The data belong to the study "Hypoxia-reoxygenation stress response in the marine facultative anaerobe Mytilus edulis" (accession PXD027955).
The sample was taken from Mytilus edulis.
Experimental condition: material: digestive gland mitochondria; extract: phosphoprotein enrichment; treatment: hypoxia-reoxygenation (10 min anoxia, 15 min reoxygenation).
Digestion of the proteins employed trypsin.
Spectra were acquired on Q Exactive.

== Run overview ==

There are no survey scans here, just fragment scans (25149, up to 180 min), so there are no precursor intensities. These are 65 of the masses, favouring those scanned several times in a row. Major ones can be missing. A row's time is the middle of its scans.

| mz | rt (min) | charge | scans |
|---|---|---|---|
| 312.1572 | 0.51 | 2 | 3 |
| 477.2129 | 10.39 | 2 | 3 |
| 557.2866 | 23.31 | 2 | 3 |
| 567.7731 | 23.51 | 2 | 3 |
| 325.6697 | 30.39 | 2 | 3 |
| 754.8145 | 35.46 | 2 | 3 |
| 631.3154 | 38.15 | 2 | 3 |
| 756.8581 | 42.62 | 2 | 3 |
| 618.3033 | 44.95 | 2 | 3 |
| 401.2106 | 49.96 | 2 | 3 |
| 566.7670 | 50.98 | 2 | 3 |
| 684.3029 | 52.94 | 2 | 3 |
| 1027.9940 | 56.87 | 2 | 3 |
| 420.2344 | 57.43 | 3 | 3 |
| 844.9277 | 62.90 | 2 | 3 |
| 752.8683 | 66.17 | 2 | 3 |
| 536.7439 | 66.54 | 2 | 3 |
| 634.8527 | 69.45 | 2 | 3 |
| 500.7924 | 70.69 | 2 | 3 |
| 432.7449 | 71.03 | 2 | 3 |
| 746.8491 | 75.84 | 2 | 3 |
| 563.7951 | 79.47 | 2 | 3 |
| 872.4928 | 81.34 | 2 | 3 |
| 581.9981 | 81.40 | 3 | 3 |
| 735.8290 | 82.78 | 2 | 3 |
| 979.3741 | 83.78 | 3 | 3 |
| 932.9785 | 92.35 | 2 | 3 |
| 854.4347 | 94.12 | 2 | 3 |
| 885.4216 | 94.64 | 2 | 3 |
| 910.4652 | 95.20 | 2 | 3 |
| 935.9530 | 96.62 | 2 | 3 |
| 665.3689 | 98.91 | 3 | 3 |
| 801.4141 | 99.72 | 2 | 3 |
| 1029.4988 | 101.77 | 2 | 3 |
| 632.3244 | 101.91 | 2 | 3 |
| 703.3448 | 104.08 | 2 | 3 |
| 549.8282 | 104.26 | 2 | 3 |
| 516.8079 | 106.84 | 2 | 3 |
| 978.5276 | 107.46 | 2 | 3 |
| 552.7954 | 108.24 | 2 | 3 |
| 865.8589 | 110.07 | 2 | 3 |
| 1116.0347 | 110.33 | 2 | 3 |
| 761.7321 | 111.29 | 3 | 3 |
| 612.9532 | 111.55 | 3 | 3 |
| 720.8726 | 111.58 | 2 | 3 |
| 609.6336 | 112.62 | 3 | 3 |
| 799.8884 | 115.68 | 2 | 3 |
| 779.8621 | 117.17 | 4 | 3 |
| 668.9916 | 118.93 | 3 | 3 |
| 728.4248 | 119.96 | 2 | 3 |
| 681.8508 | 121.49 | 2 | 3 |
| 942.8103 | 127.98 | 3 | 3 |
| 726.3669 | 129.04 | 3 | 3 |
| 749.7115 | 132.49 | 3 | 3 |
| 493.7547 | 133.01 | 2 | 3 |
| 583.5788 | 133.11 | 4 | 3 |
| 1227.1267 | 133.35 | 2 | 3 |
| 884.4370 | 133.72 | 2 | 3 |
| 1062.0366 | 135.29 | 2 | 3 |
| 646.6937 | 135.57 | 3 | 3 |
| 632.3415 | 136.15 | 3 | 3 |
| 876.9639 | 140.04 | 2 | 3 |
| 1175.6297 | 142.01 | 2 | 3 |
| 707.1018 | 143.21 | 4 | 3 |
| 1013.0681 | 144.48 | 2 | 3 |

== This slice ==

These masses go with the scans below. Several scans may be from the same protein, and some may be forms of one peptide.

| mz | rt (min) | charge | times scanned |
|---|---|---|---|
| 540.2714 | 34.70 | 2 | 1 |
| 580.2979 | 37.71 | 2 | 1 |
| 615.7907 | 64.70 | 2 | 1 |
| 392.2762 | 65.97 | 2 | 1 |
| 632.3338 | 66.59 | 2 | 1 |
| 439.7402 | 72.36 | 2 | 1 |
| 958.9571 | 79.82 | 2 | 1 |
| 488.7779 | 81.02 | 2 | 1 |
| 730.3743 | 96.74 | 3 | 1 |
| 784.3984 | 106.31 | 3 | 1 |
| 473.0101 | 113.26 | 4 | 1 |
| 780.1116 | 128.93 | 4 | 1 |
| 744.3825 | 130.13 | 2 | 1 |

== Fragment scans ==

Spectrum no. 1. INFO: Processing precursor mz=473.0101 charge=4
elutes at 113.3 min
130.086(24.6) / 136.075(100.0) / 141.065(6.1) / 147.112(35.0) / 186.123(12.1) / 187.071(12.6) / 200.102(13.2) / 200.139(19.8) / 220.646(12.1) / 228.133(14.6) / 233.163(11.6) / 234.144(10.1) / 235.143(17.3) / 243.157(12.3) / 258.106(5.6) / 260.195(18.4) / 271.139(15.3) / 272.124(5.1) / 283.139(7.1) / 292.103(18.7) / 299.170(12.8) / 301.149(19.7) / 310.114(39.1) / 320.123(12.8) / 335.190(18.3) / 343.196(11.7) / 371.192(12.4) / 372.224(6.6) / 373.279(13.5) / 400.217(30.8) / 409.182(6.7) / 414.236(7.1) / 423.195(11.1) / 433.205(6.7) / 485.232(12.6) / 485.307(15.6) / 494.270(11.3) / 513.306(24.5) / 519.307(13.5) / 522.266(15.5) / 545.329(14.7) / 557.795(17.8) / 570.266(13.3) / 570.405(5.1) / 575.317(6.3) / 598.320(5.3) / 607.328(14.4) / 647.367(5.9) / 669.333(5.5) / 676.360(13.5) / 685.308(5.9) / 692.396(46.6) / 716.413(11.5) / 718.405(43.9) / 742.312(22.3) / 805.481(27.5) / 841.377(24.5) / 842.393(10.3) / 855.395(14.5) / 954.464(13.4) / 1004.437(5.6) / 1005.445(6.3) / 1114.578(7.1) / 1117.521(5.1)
Candidate: GKDVLYVGDHIFGDILK, probability 0.99
Assignments:
130.09,y1-NH3
136.08,imm(Y)
147.11,y1
186.12,b2
260.20,y2
272.12,VGD internal
283.14,b3-H2O
301.15,b3
310.11,GDH internal
320.12,FGD internal
343.20,KDV internal
372.22,a4
373.28,y3
400.22,b4
409.18,VGDH internal
423.20,GDHI internal
433.21,IFGD internal
485.31,a5
513.31,b5
545.33,y5
557.80,y10 2+
598.32,y11-H2O 2+
607.33,y11 2+
676.36,b6
692.40,y6
805.48,y7
1114.58,y10

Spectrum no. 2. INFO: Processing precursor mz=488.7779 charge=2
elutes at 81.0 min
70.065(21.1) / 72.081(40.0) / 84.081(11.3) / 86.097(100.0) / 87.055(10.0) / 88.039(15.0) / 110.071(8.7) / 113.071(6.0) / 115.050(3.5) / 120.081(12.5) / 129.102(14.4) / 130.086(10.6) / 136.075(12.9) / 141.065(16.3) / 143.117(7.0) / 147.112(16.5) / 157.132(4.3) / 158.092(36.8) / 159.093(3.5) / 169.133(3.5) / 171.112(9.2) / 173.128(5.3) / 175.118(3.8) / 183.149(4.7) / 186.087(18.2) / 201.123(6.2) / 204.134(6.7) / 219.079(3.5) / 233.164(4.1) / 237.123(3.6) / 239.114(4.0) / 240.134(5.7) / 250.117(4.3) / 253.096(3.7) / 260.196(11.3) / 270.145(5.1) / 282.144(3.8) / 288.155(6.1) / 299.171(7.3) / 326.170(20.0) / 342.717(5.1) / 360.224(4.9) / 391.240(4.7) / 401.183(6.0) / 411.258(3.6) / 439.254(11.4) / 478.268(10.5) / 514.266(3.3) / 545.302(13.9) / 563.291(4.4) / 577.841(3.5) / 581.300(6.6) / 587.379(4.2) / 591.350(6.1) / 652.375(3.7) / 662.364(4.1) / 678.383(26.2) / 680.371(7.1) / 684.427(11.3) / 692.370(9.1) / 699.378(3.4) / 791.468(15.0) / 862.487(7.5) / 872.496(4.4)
Candidate: NALSLSMLK, probability 0.99
Assignments:
84.08,imm(K-NH3)
86.10,imm(L/I)
87.06,a1
129.10,y1-H2O
130.09,y1-NH3
147.11,y1
158.09,a2
173.13,LS-CO internal
186.09,b2
201.12,LS internal
219.08,SM internal
260.20,y2
270.15,SLS-H2O internal
282.14,b3-NH3
288.16,SLS internal
299.17,b3
391.24,y3
478.27,y4
591.35,y5
678.38,y6
791.47,y7

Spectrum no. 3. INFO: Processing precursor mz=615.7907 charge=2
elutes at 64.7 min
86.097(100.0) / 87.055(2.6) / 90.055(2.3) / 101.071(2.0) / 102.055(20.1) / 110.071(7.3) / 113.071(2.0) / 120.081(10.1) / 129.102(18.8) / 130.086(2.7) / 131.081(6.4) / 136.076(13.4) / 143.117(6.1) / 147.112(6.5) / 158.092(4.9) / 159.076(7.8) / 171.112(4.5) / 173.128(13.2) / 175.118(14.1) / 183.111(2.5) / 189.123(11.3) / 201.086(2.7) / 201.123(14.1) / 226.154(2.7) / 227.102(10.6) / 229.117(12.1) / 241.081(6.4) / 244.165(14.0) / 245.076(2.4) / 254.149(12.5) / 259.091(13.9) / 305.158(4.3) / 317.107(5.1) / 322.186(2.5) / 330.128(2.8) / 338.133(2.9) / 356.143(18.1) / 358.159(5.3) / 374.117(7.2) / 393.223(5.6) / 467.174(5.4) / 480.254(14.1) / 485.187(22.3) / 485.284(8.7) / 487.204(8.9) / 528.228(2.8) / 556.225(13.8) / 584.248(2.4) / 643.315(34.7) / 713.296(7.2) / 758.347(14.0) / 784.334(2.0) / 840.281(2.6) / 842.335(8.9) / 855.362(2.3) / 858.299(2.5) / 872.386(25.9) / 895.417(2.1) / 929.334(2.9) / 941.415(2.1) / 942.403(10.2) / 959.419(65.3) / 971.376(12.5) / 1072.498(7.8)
Candidate: ASISNDYSAFR, probability 0.99
Assignments:
86.10,imm(L/I)
87.06,imm(N)
120.08,imm(F)
131.08,a2
136.08,imm(Y)
158.09,y1-NH3
159.08,b2
173.13,SI-CO internal
175.12,y1
183.11,SI-H2O internal
201.12,SI internal
244.17,a3
254.15,b3-H2O
305.16,y2-NH3
317.11,SND internal
322.19,y2
393.22,y3
480.25,y4
643.32,y5
758.35,y6
855.36,y7-NH3
872.39,y7
941.42,y8-H2O
959.42,y8
1072.50,y9

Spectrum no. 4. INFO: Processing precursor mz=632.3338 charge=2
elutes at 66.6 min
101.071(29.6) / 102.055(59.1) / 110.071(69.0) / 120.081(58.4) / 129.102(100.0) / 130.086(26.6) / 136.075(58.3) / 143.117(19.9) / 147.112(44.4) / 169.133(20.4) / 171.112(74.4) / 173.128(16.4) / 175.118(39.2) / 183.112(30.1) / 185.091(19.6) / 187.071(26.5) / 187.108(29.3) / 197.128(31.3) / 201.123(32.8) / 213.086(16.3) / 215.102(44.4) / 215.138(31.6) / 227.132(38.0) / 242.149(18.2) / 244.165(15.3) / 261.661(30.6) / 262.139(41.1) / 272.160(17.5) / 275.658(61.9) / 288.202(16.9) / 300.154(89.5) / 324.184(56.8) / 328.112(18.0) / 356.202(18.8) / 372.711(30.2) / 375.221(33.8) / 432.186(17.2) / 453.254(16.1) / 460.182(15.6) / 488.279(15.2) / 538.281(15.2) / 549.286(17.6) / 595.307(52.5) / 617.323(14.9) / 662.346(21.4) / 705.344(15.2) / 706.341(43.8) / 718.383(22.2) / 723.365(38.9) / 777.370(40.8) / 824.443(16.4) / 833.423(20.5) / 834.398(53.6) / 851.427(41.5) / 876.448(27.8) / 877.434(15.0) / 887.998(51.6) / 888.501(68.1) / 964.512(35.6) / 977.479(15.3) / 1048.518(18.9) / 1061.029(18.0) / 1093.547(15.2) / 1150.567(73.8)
Candidate: IGEIQQGYLDK, probability 0.99
Assignments:
101.07,imm(Q)
102.06,imm(E)
129.10,y1-H2O
130.09,y1-NH3
136.08,imm(Y)
143.12,a2
147.11,y1
171.11,b2
262.14,y2
272.16,a3
300.15,b3
375.22,y3
538.28,y4
595.31,y5
706.34,y6-NH3
723.37,y6
834.40,y7-NH3
851.43,y7
964.51,y8
1093.55,y9
1150.57,y10

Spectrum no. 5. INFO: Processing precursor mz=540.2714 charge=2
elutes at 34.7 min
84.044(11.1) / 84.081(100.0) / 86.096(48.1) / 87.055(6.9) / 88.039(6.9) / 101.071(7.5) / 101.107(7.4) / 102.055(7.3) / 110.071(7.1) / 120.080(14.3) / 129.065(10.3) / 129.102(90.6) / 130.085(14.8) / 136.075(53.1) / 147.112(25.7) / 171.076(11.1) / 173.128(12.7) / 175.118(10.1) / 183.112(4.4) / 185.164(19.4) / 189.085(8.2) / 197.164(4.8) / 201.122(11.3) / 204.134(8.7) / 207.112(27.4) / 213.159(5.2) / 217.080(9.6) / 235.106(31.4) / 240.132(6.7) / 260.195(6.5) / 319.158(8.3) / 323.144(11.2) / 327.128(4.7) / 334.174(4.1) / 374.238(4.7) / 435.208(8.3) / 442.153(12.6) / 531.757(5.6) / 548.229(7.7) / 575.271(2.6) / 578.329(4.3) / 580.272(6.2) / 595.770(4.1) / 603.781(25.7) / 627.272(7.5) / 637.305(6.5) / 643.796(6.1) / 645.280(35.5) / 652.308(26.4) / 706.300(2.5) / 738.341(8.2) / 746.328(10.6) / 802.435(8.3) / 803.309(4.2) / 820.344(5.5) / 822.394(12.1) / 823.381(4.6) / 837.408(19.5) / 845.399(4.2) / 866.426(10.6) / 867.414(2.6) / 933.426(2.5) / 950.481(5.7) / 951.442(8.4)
Candidate: KEDEGFNIK, probability 0.99
Assignments:
84.04,imm(E-H2O)
84.08,imm(K-NH3)
86.10,imm(L/I)
87.06,imm(N)
88.04,imm(D)
101.11,a1
102.06,imm(E)
120.08,imm(F)
129.10,y1-H2O
130.09,y1-NH3
147.11,y1
240.13,b2-H2O
260.20,y2
374.24,y3
531.76,parent-NH3 2+
578.33,y5
706.30,b6
803.31,b7-NH3
820.34,b7
822.39,y7
933.43,b8
951.44,y8
Probable co-eluting peptide: YAVTPGGDDGK, charge 2, m/z 540.25; its peaks: y2 204.13, b2 235.11, y3 319.16, b3 334.17, y6 548.23, y7 645.28, y8 746.33, y9 845.40

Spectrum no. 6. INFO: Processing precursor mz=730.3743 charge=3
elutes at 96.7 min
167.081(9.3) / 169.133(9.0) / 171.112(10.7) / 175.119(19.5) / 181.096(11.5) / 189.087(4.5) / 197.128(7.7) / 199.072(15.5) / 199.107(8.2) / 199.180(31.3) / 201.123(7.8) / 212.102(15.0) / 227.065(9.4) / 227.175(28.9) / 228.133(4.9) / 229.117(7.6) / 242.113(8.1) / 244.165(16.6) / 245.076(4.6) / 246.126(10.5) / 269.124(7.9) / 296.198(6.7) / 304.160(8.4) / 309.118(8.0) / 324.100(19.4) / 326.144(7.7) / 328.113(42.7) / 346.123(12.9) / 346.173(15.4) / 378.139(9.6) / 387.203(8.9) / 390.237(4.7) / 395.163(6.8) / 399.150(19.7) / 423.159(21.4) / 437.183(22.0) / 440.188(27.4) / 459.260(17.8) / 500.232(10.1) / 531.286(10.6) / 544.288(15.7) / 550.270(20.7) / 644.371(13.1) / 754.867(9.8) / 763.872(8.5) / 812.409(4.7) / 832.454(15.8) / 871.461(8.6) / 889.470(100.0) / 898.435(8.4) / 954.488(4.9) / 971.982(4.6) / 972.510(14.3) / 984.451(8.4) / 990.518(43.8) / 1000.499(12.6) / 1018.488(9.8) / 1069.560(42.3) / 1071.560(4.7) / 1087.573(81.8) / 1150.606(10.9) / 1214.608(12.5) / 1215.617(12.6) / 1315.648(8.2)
Candidate: ILYC[+57.0215]IPNGGNPTGTSLNLER, probability 0.99
Assignments:
171.11,PT-CO internal
175.12,y1
181.10,PT-H2O internal
189.09,TS internal
199.11,PT internal
199.18,a2
201.12,SL internal
212.10,PN internal
227.18,b2
228.13,LN internal
269.12,PNG internal
304.16,y2
324.10,YC[+57.0215] internal
326.14,PNGG internal
390.24,b3
437.18,LYC[+57.0215] internal
440.19,PNGGN internal
531.29,y4
544.29,y10 2+
550.27,b4
644.37,y5
754.87,y15-H2O 2+
763.87,y15 2+
832.45,y7
871.46,y8-H2O
889.47,y8
972.51,y9-H2O
990.52,y9
1069.56,y10-H2O
1087.57,y10
1315.65,y13

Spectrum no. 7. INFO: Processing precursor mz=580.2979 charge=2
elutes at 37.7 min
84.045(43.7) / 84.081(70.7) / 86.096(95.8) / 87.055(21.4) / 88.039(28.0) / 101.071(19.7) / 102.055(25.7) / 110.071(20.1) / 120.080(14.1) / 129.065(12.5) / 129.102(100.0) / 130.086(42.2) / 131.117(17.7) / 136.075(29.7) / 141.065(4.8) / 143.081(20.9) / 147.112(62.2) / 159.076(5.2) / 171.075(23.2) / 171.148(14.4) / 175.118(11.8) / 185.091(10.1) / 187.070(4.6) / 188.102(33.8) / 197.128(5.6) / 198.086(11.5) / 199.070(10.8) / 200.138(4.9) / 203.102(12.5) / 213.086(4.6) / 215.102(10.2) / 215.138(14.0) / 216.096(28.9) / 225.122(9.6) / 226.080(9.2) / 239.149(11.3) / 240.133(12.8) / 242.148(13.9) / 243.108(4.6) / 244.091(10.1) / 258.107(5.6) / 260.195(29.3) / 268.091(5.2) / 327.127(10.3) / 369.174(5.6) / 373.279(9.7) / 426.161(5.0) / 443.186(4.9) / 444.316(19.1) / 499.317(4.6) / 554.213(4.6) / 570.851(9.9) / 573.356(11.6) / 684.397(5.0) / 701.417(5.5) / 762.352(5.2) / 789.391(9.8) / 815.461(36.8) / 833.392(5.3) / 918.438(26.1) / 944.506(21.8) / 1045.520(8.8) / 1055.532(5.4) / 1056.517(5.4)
Candidate: NTENQEALLK, probability 0.90
Assignments:
84.05,imm(E-H2O)
84.08,imm(K-NH3)
86.10,imm(L/I)
87.06,a1
101.07,imm(Q)
102.06,imm(E)
129.10,y1-H2O
130.09,y1-NH3
147.11,y1
188.10,a2
198.09,b2-H2O
199.07,b2-NH3
216.10,b2
260.20,y2
327.13,b3-H2O
373.28,y3
443.19,NQEA internal
444.32,y4
573.36,y5
684.40,y6-NH3
701.42,y6
815.46,y7
944.51,y8

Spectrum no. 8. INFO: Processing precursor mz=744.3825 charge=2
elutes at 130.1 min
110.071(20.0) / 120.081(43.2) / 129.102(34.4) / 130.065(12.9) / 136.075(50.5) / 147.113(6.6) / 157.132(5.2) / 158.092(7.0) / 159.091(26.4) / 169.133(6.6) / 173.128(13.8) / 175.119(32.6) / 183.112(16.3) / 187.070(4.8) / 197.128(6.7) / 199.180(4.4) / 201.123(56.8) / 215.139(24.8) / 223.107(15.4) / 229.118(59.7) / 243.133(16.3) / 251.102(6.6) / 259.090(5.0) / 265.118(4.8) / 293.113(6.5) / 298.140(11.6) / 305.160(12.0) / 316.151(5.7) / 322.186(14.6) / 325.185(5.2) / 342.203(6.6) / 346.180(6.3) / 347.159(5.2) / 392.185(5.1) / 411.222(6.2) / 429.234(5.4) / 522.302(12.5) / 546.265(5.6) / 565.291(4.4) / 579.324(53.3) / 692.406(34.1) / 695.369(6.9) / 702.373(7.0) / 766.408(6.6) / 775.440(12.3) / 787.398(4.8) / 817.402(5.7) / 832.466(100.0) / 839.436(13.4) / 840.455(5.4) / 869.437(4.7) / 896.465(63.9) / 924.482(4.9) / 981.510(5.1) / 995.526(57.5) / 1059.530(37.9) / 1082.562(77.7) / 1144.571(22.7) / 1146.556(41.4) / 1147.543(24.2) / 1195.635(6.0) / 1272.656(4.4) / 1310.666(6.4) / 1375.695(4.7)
Candidate: LDLSYGM[+15.9949]LGSIFR, probability 0.99
Assignments:
120.08,imm(F)
136.08,imm(Y)
158.09,y1-NH3
175.12,y1
201.12,a2
223.11,SY-CO internal
229.12,b2
251.10,SY internal
298.14,DLS-H2O internal
305.16,y2-NH3
316.15,DLS internal
322.19,y2
342.20,b3
411.22,b4-H2O
429.23,b4
522.30,y4
579.32,y5
692.41,y6
775.44,y7-CH4SO
832.47,y8-CH4SO
839.44,y7
896.47,y8
995.53,y9-CH4SO
1059.53,y9
1082.56,y10-CH4SO
1146.56,y10
1310.67,y12-CH4SO

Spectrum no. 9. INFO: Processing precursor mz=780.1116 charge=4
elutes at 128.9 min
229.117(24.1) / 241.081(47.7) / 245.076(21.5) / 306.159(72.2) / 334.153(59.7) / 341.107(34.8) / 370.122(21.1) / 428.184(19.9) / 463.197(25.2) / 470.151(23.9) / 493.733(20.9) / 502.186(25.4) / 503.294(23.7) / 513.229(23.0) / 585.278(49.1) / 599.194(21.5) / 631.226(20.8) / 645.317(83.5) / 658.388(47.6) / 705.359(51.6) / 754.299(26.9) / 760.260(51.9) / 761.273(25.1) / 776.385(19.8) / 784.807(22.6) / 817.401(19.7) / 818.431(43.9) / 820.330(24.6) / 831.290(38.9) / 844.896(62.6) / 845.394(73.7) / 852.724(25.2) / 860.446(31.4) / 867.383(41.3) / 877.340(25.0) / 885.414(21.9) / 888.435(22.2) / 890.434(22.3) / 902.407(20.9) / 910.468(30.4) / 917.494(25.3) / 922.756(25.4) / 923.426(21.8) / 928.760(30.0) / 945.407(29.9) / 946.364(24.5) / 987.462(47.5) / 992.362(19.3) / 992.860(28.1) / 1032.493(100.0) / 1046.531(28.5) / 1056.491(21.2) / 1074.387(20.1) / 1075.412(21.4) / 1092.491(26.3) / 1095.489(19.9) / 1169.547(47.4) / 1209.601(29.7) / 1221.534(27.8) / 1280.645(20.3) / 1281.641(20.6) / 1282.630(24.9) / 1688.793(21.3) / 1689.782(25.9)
Candidate: unknown

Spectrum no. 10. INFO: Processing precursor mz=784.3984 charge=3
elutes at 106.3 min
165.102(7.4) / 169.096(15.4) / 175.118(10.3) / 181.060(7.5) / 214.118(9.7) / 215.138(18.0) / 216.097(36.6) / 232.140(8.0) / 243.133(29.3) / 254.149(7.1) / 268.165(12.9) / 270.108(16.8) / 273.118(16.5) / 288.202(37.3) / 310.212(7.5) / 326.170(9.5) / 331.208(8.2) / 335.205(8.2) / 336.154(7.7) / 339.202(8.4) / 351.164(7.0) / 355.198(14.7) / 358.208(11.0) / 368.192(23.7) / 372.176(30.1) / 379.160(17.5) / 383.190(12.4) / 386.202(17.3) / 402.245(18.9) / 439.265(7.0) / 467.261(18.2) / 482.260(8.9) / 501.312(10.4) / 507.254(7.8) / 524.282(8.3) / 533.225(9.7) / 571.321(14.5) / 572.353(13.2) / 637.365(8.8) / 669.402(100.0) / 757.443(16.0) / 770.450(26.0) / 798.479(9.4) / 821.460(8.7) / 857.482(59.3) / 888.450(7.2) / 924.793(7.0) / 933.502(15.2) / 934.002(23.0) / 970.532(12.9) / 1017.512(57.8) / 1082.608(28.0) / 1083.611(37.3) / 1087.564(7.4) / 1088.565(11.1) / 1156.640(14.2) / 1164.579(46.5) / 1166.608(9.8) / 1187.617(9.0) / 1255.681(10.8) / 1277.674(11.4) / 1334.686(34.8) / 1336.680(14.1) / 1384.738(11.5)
Candidate: SQYATPGVNVGLFC[+57.0215]STPAVAVGR, probability 0.99
Assignments:
169.10,PA internal
175.12,y1
214.12,VN internal
216.10,b2
232.14,y2
254.15,PGV internal
268.17,PAV internal
331.21,y3
335.21,y7 2+
336.15,YAT internal
339.20,PAVA internal
351.16,a3
355.20,TPGV internal
368.19,PGVN internal
379.16,b3
402.25,y4
467.26,PGVNV internal
501.31,y5
524.28,PGVNVG internal
572.35,y6
669.40,y7
770.45,y8
857.48,y9
1164.58,y11
1277.67,y12

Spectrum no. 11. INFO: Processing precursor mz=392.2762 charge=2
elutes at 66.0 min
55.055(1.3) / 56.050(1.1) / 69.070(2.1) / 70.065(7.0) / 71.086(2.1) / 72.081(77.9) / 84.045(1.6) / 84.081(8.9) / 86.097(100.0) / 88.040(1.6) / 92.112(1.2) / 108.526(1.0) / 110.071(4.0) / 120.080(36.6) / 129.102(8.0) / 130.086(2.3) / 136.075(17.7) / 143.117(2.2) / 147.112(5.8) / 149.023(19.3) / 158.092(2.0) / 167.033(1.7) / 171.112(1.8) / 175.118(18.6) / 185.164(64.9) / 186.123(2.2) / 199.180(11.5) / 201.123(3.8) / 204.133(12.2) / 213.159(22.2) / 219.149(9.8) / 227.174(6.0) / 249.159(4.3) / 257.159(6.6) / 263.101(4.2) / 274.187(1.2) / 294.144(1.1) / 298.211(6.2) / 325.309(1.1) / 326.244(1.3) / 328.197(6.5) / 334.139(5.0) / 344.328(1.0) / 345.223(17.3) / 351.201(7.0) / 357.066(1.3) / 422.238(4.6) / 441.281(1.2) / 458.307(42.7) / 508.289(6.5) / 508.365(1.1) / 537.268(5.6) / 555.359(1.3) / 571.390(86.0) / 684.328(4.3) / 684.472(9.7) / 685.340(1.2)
Candidate: VIILAVR, probability 0.95
Assignments:
72.08,imm(V)
86.10,imm(L/I)
143.12,AV-CO internal
158.09,y1-NH3
171.11,AV internal
175.12,y1
185.16,a2
199.18,II-CO internal
213.16,b2
227.17,II internal
257.16,y2-NH3
274.19,y2
298.21,ILA internal
326.24,b3
328.20,y3-NH3
345.22,y3
441.28,y4-NH3
458.31,y4
571.39,y5
684.47,y6

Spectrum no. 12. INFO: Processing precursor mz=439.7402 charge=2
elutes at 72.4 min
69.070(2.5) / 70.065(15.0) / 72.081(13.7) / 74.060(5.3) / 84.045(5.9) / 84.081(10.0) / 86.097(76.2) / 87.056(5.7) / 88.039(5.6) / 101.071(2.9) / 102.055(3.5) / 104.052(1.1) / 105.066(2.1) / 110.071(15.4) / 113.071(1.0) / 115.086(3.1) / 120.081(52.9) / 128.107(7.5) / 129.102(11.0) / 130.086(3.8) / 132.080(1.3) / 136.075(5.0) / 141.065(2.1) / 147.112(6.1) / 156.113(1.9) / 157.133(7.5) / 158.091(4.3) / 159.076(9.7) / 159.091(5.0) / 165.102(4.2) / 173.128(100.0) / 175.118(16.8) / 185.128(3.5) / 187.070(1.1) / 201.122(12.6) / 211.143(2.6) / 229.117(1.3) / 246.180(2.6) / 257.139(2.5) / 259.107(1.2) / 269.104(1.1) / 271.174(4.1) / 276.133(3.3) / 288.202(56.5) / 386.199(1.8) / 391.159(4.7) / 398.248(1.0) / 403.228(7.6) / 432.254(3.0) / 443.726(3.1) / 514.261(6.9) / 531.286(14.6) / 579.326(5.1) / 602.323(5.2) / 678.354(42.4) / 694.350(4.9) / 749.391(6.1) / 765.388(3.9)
Candidate: SIFQDIR, probability 0.95
Assignments:
84.05,imm(Q-NH3)
86.10,imm(L/I)
88.04,imm(D)
101.07,imm(Q)
120.08,imm(F)
158.09,y1-NH3
173.13,a2
175.12,y1
201.12,b2
229.12,DI internal
257.14,y4-H2O 2+
271.17,y2-NH3
276.13,FQ internal
288.20,y2
386.20,y3-NH3
391.16,FQD internal
403.23,y3
514.26,y4-NH3
531.29,y4
678.35,y5

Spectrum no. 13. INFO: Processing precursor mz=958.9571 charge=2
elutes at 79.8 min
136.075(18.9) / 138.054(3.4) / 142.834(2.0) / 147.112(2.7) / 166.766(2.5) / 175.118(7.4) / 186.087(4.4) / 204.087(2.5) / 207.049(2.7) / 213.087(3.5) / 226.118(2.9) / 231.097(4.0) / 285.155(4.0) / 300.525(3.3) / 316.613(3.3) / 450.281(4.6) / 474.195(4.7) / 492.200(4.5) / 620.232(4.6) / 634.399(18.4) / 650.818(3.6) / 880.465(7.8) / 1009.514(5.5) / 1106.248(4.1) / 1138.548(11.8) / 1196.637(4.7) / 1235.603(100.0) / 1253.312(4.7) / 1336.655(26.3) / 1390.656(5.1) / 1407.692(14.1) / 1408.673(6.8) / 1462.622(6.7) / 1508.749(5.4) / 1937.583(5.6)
Candidate: ASYSTATPEEMDLAFKR, probability 0.99
Assignments:
136.08,imm(Y)
175.12,y1
450.28,y3
492.20,b5-H2O
634.40,y5
880.47,y7
1009.51,y8
1138.55,y9
1235.60,y10
1336.66,y11
1390.66,y12-NH3
1407.69,y12
1508.75,y13

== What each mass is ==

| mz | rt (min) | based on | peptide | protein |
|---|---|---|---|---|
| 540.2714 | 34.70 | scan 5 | KEDEGFNIK | CYRIA/CYRIB Rac1 binding domain-containing protein (A0A8S3QVK3) |
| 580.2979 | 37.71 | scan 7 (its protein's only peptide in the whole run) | NTENQEALLK | RDH12 (A0A8S3TLX2) (rests on one peptide) |
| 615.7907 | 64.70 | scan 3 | ASISNDYSAFR | CYRIA/CYRIB Rac1 binding domain-containing protein (A0A8S3QVK3) |
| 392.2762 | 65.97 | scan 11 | VIILAVR | CYRIA/CYRIB Rac1 binding domain-containing protein (A0A8S3QVK3) |
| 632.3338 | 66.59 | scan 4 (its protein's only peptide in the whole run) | IGEIQQGYLDK | Protein RER1C,Protein RER1,Protein RER1 homolog,Protein RER1D,Protein rer1,Protein RER1B,Protein RER1A (A0A8S3V7N6) (rests on one peptide) |
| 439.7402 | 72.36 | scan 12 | SIFQDIR | E3.1.3.5 (A0A8S3UCL2) |
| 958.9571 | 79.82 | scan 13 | ASYSTATPEEMDLAFKR | Kynurenine/alpha-aminoadipate aminotransferase, mitochondrial (A0A8S3RZ12) |
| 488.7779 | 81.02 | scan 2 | NALSLSMLK | Enoyl-CoA hydratase domain-containing protein 3, mitochondrial (A0A8S3TPF0) |
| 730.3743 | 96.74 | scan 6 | ILYC[+57.0215]IPNGGNPTGTSLNLER | Kynurenine/alpha-aminoadipate aminotransferase, mitochondrial (A0A8S3RZ12) |
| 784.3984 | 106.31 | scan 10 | SQYATPGVNVGLFC[+57.0215]STPAVAVGR | Enoyl-CoA hydratase domain-containing protein 3, mitochondrial (A0A8S3TPF0) |
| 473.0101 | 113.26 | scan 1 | GKDVLYVGDHIFGDILK | E3.1.3.5 (A0A8S3UCL2) |
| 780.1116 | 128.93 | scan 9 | no label | - |
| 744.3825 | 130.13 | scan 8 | LDLSYGM[+15.9949]LGSIFR | E3.1.3.5 (A0A8S3UCL2) |

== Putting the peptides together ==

- Scans 1, 8 and 12: 3 peptides of E3.1.3.5 (MEDL_55732, A0A8S3UCL2). These scans cover residues 202-208, 342-358 and 429-441 of its 561 residues.
- Scans 2 and 10: 2 peptides of Enoyl-CoA hydratase domain-containing protein 3, mitochondrial (MEDL_43579, A0A8S3TPF0). These scans cover residues 55-63 and 155-177 of its 1520 residues.
- Scans 3, 5 and 11: 3 peptides of CYRIA/CYRIB Rac1 binding domain-containing protein (MEDL_13095, A0A8S3QVK3). These scans cover residues 490-500, 816-822 and 844-852 of its 1511 residues.
- Scans 6 and 13: 2 peptides of Kynurenine/alpha-aminoadipate aminotransferase, mitochondrial (MEDL_25957, A0A8S3RZ12). These scans cover residues 193-212 and 399-415 of its 428 residues.